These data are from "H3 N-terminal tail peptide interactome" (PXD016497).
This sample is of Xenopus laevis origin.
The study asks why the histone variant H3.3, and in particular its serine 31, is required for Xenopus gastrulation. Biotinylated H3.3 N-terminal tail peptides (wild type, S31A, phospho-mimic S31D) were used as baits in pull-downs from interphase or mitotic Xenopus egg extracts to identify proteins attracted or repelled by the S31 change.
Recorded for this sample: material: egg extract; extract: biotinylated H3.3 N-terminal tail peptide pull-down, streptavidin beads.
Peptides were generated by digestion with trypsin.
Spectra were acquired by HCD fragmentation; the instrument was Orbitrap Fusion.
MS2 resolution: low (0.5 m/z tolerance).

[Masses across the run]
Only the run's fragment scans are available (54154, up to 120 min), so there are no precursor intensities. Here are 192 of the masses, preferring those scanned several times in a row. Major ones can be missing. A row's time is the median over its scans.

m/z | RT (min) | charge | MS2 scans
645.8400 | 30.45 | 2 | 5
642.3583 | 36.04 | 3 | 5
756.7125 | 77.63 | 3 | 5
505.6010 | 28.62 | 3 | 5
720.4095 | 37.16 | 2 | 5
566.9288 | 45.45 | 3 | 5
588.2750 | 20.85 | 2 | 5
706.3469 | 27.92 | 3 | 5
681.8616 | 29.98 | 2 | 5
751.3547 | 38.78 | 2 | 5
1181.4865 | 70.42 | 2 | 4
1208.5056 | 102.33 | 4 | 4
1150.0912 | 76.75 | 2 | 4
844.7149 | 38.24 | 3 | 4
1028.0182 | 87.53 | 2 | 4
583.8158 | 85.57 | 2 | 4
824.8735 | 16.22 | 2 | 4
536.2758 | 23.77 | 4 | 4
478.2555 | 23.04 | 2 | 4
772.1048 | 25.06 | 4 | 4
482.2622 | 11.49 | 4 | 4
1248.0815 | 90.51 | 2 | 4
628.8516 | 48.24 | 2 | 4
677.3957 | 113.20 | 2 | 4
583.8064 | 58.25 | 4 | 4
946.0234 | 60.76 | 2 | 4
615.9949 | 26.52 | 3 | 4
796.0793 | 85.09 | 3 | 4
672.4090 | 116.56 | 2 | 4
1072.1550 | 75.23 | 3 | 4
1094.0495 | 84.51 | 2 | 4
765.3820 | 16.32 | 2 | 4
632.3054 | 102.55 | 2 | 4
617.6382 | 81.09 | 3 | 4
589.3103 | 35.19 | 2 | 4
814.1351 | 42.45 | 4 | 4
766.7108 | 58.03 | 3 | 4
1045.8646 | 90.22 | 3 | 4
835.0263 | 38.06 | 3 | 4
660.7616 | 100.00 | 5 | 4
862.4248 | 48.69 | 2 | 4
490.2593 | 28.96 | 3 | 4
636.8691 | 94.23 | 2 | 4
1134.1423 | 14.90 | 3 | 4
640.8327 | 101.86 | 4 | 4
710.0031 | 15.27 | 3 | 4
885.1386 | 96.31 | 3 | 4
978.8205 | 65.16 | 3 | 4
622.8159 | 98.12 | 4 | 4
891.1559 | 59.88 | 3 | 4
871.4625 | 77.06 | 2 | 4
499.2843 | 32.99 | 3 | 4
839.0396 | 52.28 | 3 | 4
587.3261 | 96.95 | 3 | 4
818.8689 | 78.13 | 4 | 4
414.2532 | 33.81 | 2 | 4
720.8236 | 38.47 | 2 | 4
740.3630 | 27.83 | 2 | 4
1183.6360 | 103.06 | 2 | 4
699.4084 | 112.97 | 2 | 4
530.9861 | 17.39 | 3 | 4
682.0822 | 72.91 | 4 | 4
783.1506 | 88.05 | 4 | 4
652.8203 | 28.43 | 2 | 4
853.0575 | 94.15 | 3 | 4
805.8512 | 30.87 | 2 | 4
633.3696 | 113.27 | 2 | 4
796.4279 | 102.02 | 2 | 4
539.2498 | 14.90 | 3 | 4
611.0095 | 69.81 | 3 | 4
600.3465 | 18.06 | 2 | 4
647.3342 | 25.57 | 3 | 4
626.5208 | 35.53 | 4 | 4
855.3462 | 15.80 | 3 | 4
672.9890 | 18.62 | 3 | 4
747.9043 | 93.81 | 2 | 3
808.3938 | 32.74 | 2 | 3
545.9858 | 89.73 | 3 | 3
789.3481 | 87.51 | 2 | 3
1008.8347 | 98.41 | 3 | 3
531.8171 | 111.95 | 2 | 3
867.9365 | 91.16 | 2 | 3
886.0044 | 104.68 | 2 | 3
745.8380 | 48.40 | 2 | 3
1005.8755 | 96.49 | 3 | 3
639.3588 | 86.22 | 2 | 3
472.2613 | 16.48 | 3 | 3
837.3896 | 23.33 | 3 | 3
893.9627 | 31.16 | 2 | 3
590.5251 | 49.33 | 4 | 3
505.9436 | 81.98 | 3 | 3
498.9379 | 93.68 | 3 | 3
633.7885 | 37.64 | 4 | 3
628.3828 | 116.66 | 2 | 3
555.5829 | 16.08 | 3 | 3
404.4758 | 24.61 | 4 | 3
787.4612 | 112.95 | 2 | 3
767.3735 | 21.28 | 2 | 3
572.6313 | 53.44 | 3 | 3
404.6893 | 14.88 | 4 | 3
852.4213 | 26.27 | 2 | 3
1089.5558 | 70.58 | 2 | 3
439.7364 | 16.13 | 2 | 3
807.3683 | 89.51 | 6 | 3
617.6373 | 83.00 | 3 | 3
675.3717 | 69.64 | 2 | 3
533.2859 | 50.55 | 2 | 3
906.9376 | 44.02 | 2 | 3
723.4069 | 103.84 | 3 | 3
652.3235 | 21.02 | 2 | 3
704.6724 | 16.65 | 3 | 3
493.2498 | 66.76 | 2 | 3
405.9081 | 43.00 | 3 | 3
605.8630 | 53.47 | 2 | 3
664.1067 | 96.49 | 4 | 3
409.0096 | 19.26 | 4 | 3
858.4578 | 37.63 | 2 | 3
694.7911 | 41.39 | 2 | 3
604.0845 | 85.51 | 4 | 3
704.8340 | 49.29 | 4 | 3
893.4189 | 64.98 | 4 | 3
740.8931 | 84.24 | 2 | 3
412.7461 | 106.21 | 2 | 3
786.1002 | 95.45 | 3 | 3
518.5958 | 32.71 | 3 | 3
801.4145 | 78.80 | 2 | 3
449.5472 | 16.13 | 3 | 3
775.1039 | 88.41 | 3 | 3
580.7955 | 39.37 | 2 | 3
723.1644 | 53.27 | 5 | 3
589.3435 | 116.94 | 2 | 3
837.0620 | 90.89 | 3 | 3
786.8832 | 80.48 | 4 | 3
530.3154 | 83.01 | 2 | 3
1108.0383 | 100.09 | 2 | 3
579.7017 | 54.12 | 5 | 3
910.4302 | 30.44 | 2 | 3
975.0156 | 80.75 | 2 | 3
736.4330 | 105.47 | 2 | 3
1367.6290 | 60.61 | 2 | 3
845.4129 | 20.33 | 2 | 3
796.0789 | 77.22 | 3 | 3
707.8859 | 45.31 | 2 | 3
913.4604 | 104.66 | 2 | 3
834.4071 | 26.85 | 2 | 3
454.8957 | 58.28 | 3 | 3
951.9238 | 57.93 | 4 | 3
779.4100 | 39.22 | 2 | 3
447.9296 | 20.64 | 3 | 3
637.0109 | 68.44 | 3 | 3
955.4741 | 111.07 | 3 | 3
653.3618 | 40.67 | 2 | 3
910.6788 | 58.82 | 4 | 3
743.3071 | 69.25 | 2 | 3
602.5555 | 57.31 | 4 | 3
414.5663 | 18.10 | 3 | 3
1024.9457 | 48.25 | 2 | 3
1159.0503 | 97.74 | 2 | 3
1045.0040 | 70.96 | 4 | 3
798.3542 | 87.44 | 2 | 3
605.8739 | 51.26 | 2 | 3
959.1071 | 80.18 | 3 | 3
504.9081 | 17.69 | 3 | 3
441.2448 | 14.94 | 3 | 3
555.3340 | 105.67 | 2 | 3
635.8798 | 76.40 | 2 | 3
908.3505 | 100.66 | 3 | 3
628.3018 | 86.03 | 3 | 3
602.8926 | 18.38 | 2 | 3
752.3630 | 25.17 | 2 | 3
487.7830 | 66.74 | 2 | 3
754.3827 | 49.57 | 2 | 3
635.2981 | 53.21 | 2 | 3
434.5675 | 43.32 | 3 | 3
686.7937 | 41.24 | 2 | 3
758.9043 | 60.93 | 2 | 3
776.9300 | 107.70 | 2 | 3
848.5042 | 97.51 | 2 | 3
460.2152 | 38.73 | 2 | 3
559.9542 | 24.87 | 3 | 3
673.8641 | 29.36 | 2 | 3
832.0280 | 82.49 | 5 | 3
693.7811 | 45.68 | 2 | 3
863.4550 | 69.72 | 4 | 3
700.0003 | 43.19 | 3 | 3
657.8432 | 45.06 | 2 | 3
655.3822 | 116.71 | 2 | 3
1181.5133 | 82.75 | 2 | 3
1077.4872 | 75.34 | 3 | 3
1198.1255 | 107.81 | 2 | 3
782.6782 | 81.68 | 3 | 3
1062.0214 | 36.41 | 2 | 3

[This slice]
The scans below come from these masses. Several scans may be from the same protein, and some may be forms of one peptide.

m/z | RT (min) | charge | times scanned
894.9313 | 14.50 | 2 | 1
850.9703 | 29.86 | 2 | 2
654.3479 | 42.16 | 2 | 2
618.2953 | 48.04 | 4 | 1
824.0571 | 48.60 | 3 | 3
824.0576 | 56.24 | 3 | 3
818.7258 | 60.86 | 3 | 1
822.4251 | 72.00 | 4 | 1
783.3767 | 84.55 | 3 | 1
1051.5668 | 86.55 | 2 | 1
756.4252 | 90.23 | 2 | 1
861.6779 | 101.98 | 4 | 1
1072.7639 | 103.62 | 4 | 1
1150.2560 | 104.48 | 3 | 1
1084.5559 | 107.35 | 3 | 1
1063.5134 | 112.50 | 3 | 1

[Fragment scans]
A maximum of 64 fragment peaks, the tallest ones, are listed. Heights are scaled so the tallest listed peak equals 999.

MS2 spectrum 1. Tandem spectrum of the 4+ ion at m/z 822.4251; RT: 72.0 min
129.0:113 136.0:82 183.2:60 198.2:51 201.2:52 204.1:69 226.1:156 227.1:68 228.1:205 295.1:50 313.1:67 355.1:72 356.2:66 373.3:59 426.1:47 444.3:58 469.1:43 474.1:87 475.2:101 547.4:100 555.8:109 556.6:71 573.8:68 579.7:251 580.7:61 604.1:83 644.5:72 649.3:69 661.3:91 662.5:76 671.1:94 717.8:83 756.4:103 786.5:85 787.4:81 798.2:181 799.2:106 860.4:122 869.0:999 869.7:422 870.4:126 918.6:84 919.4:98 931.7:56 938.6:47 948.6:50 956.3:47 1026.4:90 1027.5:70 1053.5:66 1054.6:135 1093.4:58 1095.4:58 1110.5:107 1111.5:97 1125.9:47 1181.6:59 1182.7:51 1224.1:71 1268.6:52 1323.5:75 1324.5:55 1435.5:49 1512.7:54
Leading candidate: INPFKAPEEPQSLVPQENSAGPGLHQAFVGK (very high, 99%)
Protein: Zyxin (zyx, A5H447)
Fragment annotation: 204.1 -> y2+ +GK, 226.1 -> y4++ +FV, 649.3 -> y6+ +QA, 786.5 -> y7+ +H, 956.3 -> y9+ +GL, 1110.5 -> y11+ +GP, 555.8 -> y11++, 1181.6 -> y12+ +A, 1268.6 -> y13+ +S, 756.4 -> y15++ +EN, 547.4 -> y16+++ +Q, 869.0 -> y17++ +P, 579.7 -> y17+++, 918.6 -> y18++ +V, 228.1 -> b2+ +IN, 671.1 -> b6+, 1026.4 -> b9+ +PEE, 129.0 -> y1-H2O+, 1093.4 -> y11-NH3+, 860.4 -> y17-NH3++ or y17-H2O++, 1027.5 -> b9+ M+1, 1182.7 -> y12+ M+1

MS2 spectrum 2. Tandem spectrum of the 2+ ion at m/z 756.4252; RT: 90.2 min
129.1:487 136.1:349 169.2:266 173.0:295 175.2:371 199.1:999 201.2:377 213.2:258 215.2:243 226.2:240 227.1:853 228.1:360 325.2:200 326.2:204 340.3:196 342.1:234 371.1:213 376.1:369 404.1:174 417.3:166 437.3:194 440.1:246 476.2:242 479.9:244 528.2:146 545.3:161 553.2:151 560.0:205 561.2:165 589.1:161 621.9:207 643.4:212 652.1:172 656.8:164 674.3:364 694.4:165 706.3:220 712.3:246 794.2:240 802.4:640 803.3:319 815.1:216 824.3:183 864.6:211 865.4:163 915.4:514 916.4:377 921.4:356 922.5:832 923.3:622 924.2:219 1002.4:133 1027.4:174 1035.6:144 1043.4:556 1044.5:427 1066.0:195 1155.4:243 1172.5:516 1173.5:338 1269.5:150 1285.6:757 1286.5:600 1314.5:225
Leading candidate: LILEQLQEQLER (very high, 99%)
Protein: Protein Spindly-A (spdl1-a, Q5BIX7)
Fragment annotation: 175.2 -> y1+ +R, 417.3 -> y3+ +LE, 545.3 -> y4+ +Q, 674.3 -> y5+ +E, 802.4 -> y6+ +Q, 915.4 -> y7+ +L, 1043.4 -> y8+ +Q, 1172.5 -> y9+ +E, 1285.6 -> y10+ +L, 643.4 -> y10++, 227.1 -> b2+ +LI, 340.3 -> b3+ +L, 528.2 -> y4-NH3+, 199.1 -> a2+, 803.3 -> y6+ M+1, 916.4 -> y7+ M+1, 1044.5 -> y8+ M+1, 1173.5 -> y9+ M+1, 1286.5 -> y10+ M+1

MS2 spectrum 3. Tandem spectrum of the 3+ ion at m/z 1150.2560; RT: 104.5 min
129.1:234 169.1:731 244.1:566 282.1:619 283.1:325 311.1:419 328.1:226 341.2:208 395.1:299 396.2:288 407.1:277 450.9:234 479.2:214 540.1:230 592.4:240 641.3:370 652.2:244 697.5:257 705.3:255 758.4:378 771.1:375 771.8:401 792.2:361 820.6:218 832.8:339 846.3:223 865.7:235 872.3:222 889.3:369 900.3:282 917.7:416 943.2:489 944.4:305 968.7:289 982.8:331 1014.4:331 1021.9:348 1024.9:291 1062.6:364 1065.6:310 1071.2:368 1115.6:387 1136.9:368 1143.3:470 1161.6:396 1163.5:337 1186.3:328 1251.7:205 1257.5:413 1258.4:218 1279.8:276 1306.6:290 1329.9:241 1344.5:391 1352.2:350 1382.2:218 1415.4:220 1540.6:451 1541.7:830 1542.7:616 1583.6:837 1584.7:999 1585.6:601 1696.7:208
Leading candidate: VIQAQTTFSANPVNPAILPAASAATAQYGGMYPK (very high, 99%)
Protein: MGC81274 protein (sdcbp.L, Q66JA3)
Fragment annotation: 244.1 -> y2+ +PK, 407.1 -> y3+ +Y, 652.2 -> y6+ +GGM, 943.2 -> y8+ +QY, 1014.4 -> y9+ +A, 1115.6 -> y10+ +T, 1186.3 -> y11+ +A, 1257.5 -> y12+ +A, 1344.5 -> y13+ +S, 1415.4 -> y14+ +A, 1583.6 -> y16+ +PA, 1696.7 -> y17+ +L, 341.2 -> b3+ +VIQ, 540.1 -> b5+ +AQ, 641.3 -> b6+ +T, 889.3 -> b8+ +TF, 1161.6 -> b11+ +SAN, 820.6 -> b16++, 129.1 -> y1-H2O+, 395.1 -> b4-NH3+, 872.3 -> b8-NH3+, 1258.4 -> y12+ M+1, 1584.7 -> y16+ M+1

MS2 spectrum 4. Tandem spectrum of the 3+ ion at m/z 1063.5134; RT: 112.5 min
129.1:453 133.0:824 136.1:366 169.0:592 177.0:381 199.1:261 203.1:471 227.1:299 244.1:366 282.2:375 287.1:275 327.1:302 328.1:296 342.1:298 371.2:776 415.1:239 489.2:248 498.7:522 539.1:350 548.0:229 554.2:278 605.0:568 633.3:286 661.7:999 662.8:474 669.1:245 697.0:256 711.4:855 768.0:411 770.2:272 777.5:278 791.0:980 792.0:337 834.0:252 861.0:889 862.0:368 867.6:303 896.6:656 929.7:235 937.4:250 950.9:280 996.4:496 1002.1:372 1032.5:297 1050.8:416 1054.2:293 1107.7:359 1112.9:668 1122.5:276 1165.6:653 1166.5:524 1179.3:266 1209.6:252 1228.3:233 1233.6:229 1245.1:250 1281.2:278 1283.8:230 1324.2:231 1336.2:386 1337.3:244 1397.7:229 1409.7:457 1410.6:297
Leading candidate: REEAFPHEVINVLADAPNPDDPEDFPALA (very high, 99%)
Protein: Intracellular hyaluronan-binding protein 4.L (habp4.L, Q6PB22)
Fragment annotation: 203.1 -> y2+ +LA, 371.2 -> y4+ +PA, 1397.7 -> y13+, 415.1 -> b3+ +REE, 996.4 -> b8+, 498.7 -> b8++, 605.0 -> b10++ +VI, 661.7 -> b11++ +N, 711.4 -> b12++ +V, 768.0 -> b13++ +L, 861.0 -> b15++ +AD, 896.6 -> b16++ +A, 1002.1 -> b18++ +PN, 1050.8 -> b19++ +P, 1165.6 -> b21++ +DD, 777.5 -> b21+++, 1336.2 -> b24++ +PED, 1409.7 -> b25++ +F, 129.1 -> a1+, 633.3 -> y6+ or b5+

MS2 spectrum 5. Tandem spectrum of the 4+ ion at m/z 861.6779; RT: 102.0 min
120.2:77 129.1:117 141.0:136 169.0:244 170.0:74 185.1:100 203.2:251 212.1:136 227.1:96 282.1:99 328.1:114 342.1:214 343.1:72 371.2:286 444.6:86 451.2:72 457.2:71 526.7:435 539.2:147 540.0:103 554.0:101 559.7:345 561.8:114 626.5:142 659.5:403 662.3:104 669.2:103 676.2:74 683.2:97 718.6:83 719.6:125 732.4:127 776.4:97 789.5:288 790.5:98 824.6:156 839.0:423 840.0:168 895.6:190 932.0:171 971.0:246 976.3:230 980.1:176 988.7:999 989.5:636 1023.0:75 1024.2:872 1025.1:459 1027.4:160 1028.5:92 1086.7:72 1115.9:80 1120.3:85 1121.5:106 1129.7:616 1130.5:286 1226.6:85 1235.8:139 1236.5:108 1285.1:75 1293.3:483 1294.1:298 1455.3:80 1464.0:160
Relative to scan 4, this peptide measures about 255.16 Da heavier. The peaks in common include scan 4's y2+. Moved by the same mass, divided by the ion's charge: that scan's b8++ to 626.5 (b10++ here), b10++ to 732.4 (b12++ here), b11++ to 789.5 (b13++ here), b12++ to 839.0 (b14++ here), b13++ to 895.6 (b15++ here).
Leading candidate: VRREEAFPHEVINVLADAPNPDDPEDFPALA (very high, 99%)
Protein: Intracellular hyaluronan-binding protein 4.L (habp4.L, Q6PB22)
Fragment annotation: 203.2 -> y2+ +LA, 1115.9 -> y30+++, 561.8 -> b9++, 626.5 -> b10++ +E, 676.2 -> b11++ +V, 732.4 -> b12++ +I, 789.5 -> b13++ +N, 839.0 -> b14++ +V, 895.6 -> b15++ +L, 988.7 -> b17++ +AD, 659.5 -> b17+++, 1024.2 -> b18++ +A, 683.2 -> b18+++, 1129.7 -> b20++ +PN, 1235.8 -> b22++ +PD, 1293.3 -> b23++ +D, 976.3 -> b26+++ +PED, 371.2 -> y4+ or b6++, 1464.0 -> b26++ or b12+, 120.2 -> imm F

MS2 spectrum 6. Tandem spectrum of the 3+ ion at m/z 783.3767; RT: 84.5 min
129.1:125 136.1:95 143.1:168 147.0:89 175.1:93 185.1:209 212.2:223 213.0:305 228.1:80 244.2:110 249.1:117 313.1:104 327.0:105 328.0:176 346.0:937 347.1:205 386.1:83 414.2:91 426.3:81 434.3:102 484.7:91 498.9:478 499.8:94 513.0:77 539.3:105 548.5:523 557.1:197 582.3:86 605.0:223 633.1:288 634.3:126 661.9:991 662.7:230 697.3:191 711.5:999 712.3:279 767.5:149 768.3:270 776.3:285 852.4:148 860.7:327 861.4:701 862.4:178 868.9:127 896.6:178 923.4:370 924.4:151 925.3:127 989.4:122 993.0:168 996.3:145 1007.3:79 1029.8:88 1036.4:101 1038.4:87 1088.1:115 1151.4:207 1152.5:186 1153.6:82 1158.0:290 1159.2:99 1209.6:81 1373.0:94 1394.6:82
Relative to scan 4, this peptide measures about 840.41 Da lighter. The peaks in common include scan 4's b8+, b8++, b10++, b11++, b12++, b13++, b15++ and b16++. Moved by the same mass: that scan's y13+ to 557.1 (y5+ here).
Leading candidate: REEAFPHEVINVLADAPNPDD (very high, 99%)
Protein: Intracellular hyaluronan-binding protein 4.L (habp4.L, Q6PB22)
Fragment annotation: 249.1 -> y2+ +DD, 346.0 -> y3+ +P, 557.1 -> y5+ +PN, 633.1 -> b5+, 434.3 -> b7++ +PH, 996.3 -> b8+ +E, 498.9 -> b8++, 548.5 -> b9++ +V, 605.0 -> b10++ +I, 661.9 -> b11++ +N, 711.5 -> b12++ +V, 768.3 -> b13++ +L, 861.4 -> b15++ +AD, 896.6 -> b16++ +A, 328.0 -> y3-H2O+, 993.0 -> b18-H2O++, 129.1 -> a1+, 634.3 -> b5+ M+1

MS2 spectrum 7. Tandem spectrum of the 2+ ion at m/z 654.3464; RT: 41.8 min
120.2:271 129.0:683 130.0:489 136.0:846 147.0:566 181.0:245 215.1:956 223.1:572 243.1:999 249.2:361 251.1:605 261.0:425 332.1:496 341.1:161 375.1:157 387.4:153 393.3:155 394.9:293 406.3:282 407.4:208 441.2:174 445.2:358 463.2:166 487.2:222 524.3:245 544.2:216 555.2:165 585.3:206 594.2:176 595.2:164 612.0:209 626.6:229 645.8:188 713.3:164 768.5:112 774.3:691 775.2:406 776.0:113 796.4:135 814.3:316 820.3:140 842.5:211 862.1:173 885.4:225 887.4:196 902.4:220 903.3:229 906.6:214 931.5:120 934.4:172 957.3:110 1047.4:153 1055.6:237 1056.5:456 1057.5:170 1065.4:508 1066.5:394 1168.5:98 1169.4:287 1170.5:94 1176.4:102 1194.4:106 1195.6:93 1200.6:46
Leading candidate: LEYQTEVLANK (very high, 99%)
Protein: Protein Spindly-A (spdl1-a, Q5BIX7)
Fragment annotation: 147.0 -> y1+ +K, 261.0 -> y2+ +N, 332.1 -> y3+ +A, 445.2 -> y4+ +L, 544.2 -> y5+ +V, 774.3 -> y7+ +TE, 902.4 -> y8+ +Q, 1065.4 -> y9+ +Y, 1194.4 -> y10+ +E, 243.1 -> b2+ +LE, 1047.4 -> b9+, 129.0 -> y1-H2O+, 885.4 -> y8-NH3+, 215.1 -> a2+, 136.0 -> imm Y, 775.2 -> y7+ M+1, 1066.5 -> y9+ M+1, 1195.6 -> y10+ M+1

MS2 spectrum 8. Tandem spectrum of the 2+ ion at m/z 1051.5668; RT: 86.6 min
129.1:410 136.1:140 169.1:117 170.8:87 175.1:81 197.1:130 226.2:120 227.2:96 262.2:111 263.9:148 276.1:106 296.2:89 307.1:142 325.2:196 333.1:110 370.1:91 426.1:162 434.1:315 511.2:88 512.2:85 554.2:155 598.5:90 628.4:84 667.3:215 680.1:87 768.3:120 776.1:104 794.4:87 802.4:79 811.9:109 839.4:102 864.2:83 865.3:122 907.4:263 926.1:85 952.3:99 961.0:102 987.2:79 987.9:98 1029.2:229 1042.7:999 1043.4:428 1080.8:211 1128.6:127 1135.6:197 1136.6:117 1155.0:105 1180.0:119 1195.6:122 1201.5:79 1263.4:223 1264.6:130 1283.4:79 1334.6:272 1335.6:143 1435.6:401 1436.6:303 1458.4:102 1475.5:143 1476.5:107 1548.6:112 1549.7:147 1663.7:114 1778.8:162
Leading candidate: KPVNDITAQLDINFGSLTR (very high, 99%)
Protein: Intracellular hyaluronan-binding protein 4.L (habp4.L, Q6PB22)
Fragment annotation: 175.1 -> y1+ +R, 276.1 -> y2+ +T, 794.4 -> y7+, 907.4 -> y8+ +I, 1135.6 -> y10+ +LD, 1263.4 -> y11+ +Q, 1334.6 -> y12+ +A, 1435.6 -> y13+ +T, 1548.6 -> y14+ +I, 1663.7 -> y15+ +D, 987.2 -> y18++ +PVN, 226.2 -> b2+ +KP, 325.2 -> b3+ +V, 554.2 -> b5+ +ND, 667.3 -> b6+ +I, 768.3 -> b7+ +T, 839.4 -> b8+ +A, 1195.6 -> b11+ +QLD, 598.5 -> b11++, 307.1 -> b3-H2O+, 1042.7 -> precursor-H2O++, 1043.4 -> precursor-NH3++, 1136.6 -> y10+ M+1, 1264.6 -> y11+ M+1, 1335.6 -> y12+ M+1, 1436.6 -> y13+ M+1

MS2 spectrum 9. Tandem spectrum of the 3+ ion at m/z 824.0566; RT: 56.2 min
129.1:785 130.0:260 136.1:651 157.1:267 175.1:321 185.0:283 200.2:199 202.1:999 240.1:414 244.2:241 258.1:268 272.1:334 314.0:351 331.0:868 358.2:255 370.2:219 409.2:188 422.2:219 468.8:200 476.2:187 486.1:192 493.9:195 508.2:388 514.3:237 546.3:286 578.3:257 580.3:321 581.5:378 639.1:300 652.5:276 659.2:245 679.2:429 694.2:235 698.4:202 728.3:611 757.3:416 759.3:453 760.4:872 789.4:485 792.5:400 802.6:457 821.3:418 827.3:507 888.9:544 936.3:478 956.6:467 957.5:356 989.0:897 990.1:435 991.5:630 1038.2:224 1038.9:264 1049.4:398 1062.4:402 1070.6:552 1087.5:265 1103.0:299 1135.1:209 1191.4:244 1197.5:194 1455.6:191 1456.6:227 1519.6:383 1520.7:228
Leading candidate: SNEYSIEKPMEILDQDKQM[Oxidation]R (very high, 99%)
Protein: Intracellular hyaluronan-binding protein 4.L (habp4.L, Q6PB22)
Fragment annotation: 175.1 -> y1+ +R, 578.3 -> y4+ +KQM[Oxidation], 821.3 -> y6+ +QD, 936.3 -> y7+ +D, 1049.4 -> y8+ +L, 1519.6 -> y12+, 760.4 -> y12++, 888.9 -> y14++ +EK, 989.0 -> y16++ +SI, 1070.6 -> y17++ +Y, 1135.1 -> y18++ +E, 757.3 -> y18+++, 202.1 -> b2+ +SN, 331.0 -> b3+ +E, 694.2 -> b6+ +YSI, 476.2 -> b8++ +EK, 157.1 -> y1-H2O+, 185.0 -> b2-NH3+, 314.0 -> b3-NH3+, 468.8 -> y7++ or y11-H2O+++, 136.1 -> imm Y, 1520.7 -> y12+ M+1

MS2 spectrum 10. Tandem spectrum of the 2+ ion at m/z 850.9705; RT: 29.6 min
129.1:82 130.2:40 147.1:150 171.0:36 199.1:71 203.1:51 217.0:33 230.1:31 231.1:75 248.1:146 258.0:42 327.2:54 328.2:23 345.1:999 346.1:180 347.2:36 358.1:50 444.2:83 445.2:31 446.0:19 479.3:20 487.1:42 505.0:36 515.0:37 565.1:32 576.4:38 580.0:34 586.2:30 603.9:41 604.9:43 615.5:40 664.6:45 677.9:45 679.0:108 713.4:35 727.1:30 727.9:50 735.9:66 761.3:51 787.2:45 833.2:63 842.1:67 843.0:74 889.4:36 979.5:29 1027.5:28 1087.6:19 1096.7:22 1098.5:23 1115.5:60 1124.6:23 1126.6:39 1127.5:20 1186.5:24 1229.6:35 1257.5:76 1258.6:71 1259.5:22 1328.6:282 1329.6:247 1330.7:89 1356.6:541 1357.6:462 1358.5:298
Leading candidate: TEFNLRKPEAAVPTK (very high, 99%)
Protein: Intracellular hyaluronan-binding protein 4.L (habp4.L, Q6PB22)
Fragment annotation: 147.1 -> y1+ +K, 248.1 -> y2+ +T, 345.1 -> y3+ +P, 444.2 -> y4+ +V, 586.2 -> y6+ +AA, 358.1 -> y7++ +E, 1096.7 -> y10+ +RKP, 735.9 -> y13++ +FNL, 761.3 -> b6+, 889.4 -> b7+ +K, 1115.5 -> b9+ +PE, 1186.5 -> b10+ +A, 1257.5 -> b11+ +A, 1356.6 -> b12+ +V, 679.0 -> b12++, 129.1 -> y1-H2O+, 230.1 -> y2-H2O+, 327.2 -> y3-H2O+, 1098.5 -> b9-NH3+, 203.1 -> a2+, 1087.6 -> a9+, 1229.6 -> a11+, 1328.6 -> a12+, 842.1 -> precursor-H2O++, 445.2 -> y4+ M+1, 1258.6 -> b11+ M+1, 1357.6 -> b12+ M+1

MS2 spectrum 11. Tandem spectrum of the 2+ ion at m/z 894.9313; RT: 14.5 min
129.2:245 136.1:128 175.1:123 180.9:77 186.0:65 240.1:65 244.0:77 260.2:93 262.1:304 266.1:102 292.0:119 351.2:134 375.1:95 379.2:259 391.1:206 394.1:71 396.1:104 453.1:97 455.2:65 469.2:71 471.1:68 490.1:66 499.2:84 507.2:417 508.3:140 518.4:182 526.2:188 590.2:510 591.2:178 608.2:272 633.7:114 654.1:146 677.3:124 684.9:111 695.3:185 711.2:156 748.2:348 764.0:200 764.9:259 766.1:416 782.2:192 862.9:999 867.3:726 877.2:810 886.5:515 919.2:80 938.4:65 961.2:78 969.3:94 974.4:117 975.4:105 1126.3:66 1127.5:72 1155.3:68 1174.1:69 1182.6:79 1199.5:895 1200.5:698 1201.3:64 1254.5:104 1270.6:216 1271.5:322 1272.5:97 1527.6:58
Leading candidate: NM[Oxidation]EKAPQNENVGSQVK (high, 90%)
Protein: Intracellular hyaluronan-binding protein 4.L (habp4.L, Q6PB22)
Fragment annotation: 518.4 -> y5+, 974.4 -> y9+, 1199.5 -> y11+ +PQ, 1270.6 -> y12+ +A, 1527.6 -> y14+ +EK, 764.9 -> y14++, 262.1 -> b2+ +NM[Oxidation], 391.1 -> b3+ +E, 590.2 -> b5+ +KA, 1271.5 -> b11+, 129.2 -> y1-H2O+, 1182.6 -> y11-NH3+, 244.0 -> b2-H2O+, 1155.3 -> b10-NH3+, 1254.5 -> b11-NH3+, 591.2 -> b5+ M+1, 1200.5 -> y11+ M+1, 1272.5 -> b11+ M+1

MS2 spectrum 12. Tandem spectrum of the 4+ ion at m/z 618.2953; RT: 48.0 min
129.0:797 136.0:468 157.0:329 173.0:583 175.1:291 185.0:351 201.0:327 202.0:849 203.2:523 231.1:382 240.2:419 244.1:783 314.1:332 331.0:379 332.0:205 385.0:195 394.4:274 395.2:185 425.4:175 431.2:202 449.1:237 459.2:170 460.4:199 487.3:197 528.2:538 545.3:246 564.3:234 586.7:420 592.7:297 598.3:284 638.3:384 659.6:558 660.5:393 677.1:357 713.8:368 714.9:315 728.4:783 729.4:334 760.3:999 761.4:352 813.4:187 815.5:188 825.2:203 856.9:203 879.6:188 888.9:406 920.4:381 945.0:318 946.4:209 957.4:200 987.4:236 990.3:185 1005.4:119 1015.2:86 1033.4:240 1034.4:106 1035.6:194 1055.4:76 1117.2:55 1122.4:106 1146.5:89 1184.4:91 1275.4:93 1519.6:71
The same neutral mass as scan 9, in a different charge state, but 8 min earlier. A modification may sit on another residue here, which would move the fragments between the two sites. The peaks in common include that scan's b2+, b3+, y1+, y12+, y12++ and y14++.
Leading candidate: SNEYSIEKPM[Oxidation]EILDQDKQMR (very high, 99%)
Protein: Intracellular hyaluronan-binding protein 4.L (habp4.L, Q6PB22)
Fragment annotation: 175.1 -> y1+ +R, 677.1 -> y5+, 920.4 -> y7+ +DQ, 1033.4 -> y8+ +L, 1146.5 -> y9+ +I, 1275.4 -> y10+ +E, 638.3 -> y10++, 1519.6 -> y12+ +PM[Oxidation], 760.3 -> y12++, 888.9 -> y14++ +EK, 659.6 -> y16+++ +SI, 202.0 -> b2+ +SN, 331.0 -> b3+ +E, 598.3 -> b10++, 157.0 -> y1-H2O+, 545.3 -> y4-NH3+, 815.5 -> y13-H2O++, 185.0 -> b2-NH3+, 946.4 -> b16-NH3++ or b16-H2O++, 136.0 -> imm Y, 1034.4 -> y8+ M+1

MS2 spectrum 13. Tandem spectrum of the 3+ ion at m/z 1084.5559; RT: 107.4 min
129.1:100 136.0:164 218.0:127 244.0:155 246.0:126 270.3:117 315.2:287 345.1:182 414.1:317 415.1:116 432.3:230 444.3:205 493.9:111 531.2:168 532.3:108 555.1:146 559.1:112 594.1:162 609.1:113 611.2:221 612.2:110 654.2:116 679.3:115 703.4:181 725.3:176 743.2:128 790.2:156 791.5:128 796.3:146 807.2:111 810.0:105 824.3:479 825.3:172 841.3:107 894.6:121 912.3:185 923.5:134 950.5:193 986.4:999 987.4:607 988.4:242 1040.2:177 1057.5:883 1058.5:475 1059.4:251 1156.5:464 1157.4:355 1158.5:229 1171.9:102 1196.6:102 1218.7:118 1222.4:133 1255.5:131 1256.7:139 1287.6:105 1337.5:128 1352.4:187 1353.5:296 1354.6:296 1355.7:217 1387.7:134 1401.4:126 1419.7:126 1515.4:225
Leading candidate: NMSVVPSAGNQVAVPTALNNMVAPVSGSDVGIR (very high, 99%)
Protein: a variant or close relative of MGC81274 protein (sdcbp.L, Q66JA3)
Fragment annotation: 345.1 -> y3+ +GIR, 444.3 -> y4+ +V, 559.1 -> y5+ +D, 703.4 -> y7+ +GS, 790.2 -> y8+ +S, 986.4 -> y10+ +PV, 493.9 -> y10++, 1057.5 -> y11+ +A, 1156.5 -> y12+ +V, 1287.6 -> y13+ +M, 1515.4 -> y15+ +NN, 246.0 -> b2+ +NM, 432.3 -> b4+ +SV, 531.2 -> b5+ +V, 1255.5 -> b13+, 1354.6 -> b14+ +V, 414.1 -> b4-H2O+, 611.2 -> b6-NH3+, 1337.5 -> b14-NH3+, 218.0 -> a2+, 612.2 -> b6-NH3+ M+1, 987.4 -> y10+ M+1, 1058.5 -> y11+ M+1, 1157.4 -> y12+ M+1, 1355.7 -> b14+ M+1

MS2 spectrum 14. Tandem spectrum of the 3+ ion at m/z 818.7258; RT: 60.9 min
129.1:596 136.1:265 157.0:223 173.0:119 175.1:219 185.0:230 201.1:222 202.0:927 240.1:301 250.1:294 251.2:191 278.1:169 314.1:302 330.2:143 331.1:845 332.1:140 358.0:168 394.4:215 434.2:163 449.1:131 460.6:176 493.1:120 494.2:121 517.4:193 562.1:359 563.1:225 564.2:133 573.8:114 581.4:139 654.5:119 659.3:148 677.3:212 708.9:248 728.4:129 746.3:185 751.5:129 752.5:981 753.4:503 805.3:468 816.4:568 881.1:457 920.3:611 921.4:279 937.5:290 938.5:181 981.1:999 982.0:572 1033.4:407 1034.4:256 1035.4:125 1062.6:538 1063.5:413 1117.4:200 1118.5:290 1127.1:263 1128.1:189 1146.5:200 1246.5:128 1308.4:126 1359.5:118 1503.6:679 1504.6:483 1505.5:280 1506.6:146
Relative to scan 9, the neutral mass is about 15.99 Da lighter. Recurring here: that scan's b2+, b3+ and y1+. Shifted by that mass: scan 9's y4+ to 562.1, y6+ to 805.3, y7+ to 920.3, y8+ to 1033.4, y12+ to 1503.6.
Leading candidate: SNEYSIEKPMEILDQDKQMR (very high, 99%)
Protein: Intracellular hyaluronan-binding protein 4.L (habp4.L, Q6PB22)
Fragment annotation: 175.1 -> y1+ +R, 434.2 -> y3+ +QM, 562.1 -> y4+ +K, 677.3 -> y5+ +D, 805.3 -> y6+ +Q, 920.3 -> y7+ +D, 460.6 -> y7++, 1033.4 -> y8+ +L, 517.4 -> y8++, 1146.5 -> y9+ +I, 573.8 -> y9++, 1503.6 -> y12+ +PME, 752.5 -> y12++, 816.4 -> y13++ +K, 881.1 -> y14++ +E, 937.5 -> y15++ +I, 981.1 -> y16++ +S, 1062.6 -> y17++ +Y, 708.9 -> y17+++, 1127.1 -> y18++ +E, 202.0 -> b2+ +SN, 331.1 -> b3+ +E, 494.2 -> b4+ +Y, 1308.4 -> b11+, 157.0 -> y1-H2O+, 659.3 -> y5-H2O+, 185.0 -> b2-NH3+, 581.4 -> b10-H2O++, 654.5 -> y16+++ or b11++, 136.1 -> imm Y, 921.4 -> y7+ M+1, 1034.4 -> y8+ M+1, 1504.6 -> y12+ M+1

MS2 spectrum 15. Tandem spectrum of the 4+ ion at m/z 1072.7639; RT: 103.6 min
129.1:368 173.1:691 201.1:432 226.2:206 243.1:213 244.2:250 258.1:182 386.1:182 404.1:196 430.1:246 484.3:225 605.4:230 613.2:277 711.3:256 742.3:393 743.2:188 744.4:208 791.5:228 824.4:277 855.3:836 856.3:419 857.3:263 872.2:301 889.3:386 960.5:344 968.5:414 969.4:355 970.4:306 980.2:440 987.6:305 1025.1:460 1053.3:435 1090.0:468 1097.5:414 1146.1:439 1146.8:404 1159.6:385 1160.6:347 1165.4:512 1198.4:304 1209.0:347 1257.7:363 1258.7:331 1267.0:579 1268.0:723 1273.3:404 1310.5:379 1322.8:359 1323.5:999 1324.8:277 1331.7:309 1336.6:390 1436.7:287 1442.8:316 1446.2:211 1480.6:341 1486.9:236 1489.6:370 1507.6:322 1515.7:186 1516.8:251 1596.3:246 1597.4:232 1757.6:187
Leading candidate: AAHYGLELLESQSDLQNQLEEQRNEMTGTIENLEQEK (high, 90%)
Protein: Protein Spindly-A (spdl1-a, Q5BIX7) (or a close relative)
Fragment annotation: 404.1 -> y3+ +QEK, 889.3 -> y7+, 960.5 -> y16++, 1025.1 -> y17++ +E, 1146.1 -> y19++ +LE, 1267.0 -> y21++ +NQ, 1596.3 -> y27++, 613.2 -> b6+, 742.3 -> b7+ +E, 855.3 -> b8+ +L, 968.5 -> b9+ +L, 1097.5 -> b10+ +E, 129.1 -> y1-H2O+, 258.1 -> y2-H2O+, 386.1 -> y3-H2O+, 743.2 -> b7+ M+1, 856.3 -> b8+ M+1

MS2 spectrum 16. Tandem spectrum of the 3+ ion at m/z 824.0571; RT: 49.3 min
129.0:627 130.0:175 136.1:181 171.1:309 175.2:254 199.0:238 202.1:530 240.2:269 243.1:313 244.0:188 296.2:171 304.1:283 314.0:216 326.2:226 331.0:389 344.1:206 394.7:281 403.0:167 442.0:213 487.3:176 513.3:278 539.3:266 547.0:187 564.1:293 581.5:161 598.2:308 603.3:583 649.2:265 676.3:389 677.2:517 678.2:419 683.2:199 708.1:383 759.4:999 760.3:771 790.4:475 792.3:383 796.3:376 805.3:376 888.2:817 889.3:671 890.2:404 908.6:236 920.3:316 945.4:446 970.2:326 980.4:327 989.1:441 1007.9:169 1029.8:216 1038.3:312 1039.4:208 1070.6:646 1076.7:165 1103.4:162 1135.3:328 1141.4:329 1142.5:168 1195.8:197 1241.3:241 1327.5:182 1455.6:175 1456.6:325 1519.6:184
Same precursor as scan 9, but 7 min earlier. A modification may sit on another residue here, which would move the fragments between the two sites. Recurring here: scan 9's b2+, b3+, y1+, y12+, y16++, y17++ and y18++.
Leading candidate: SNEYSIEKPM[Oxidation]EILDQDKQMR (very high, 99%)
Protein: Intracellular hyaluronan-binding protein 4.L (habp4.L, Q6PB22)
Fragment annotation: 175.2 -> y1+ +R, 677.2 -> y5+, 805.3 -> y6+ +Q, 920.3 -> y7+ +D, 1519.6 -> y12+, 945.4 -> y15++ +IEK, 989.1 -> y16++ +S, 1070.6 -> y17++ +Y, 1135.3 -> y18++ +E, 202.1 -> b2+ +SN, 331.0 -> b3+ +E, 598.2 -> b10++, 314.0 -> b3-NH3+, 564.1 -> b5-NH3+, 136.1 -> imm Y

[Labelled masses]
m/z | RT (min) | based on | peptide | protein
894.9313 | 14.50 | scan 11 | NM[Oxidation]EKAPQNENVGSQVK | habp4.L
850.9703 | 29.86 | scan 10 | TEFNLRKPEAAVPTK | habp4.L
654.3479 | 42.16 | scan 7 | LEYQTEVLANK | spdl1-a
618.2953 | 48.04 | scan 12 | SNEYSIEKPM[Oxidation]EILDQDKQMR | habp4.L
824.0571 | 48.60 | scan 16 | SNEYSIEKPM[Oxidation]EILDQDKQMR | habp4.L
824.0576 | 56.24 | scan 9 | SNEYSIEKPMEILDQDKQM[Oxidation]R | habp4.L
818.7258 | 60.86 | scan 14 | SNEYSIEKPMEILDQDKQMR | habp4.L
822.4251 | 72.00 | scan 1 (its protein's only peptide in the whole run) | INPFKAPEEPQSLVPQENSAGPGLHQAFVGK | zyx (rests on one peptide)
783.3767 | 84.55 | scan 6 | REEAFPHEVINVLADAPNPDD | habp4.L
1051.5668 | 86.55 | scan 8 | KPVNDITAQLDINFGSLTR | habp4.L
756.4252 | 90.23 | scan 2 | LILEQLQEQLER | spdl1-a
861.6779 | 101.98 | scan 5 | VRREEAFPHEVINVLADAPNPDDPEDFPALA | habp4.L
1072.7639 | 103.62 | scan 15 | AAHYGLELLESQSDLQNQLEEQRNEMTGTIENLEQEK | spdl1-a (or a close relative)
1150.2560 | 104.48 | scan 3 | VIQAQTTFSANPVNPAILPAASAATAQYGGMYPK | sdcbp.L
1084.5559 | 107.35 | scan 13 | NMSVVPSAGNQVAVPTALNNMVAPVSGSDVGIR | a variant or close relative of sdcbp.L
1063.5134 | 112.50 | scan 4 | REEAFPHEVINVLADAPNPDDPEDFPALA | habp4.L

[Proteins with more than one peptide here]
- Scans 2, 7 and 15: 3 peptides of Protein Spindly-A (spdl1-a, Q5BIX7). These scans cover residues 24-60, 90-101 and 135-145 of its 611 residues. 1 of the peptides could also come from a close relative.
- Scans 3 and 13: 2 peptides of MGC81274 protein (sdcbp.L, Q66JA3) or of its close relatives.
- Scans 4, 5, 6, 8, 9, 10, 11, 12, 14 and 16: 7 peptides of Intracellular hyaluronan-binding protein 4.L (habp4.L, Q6PB22). These scans cover residues 130-145, 166-185, 303-317, 343-361 and 374-404 of its 404 residues.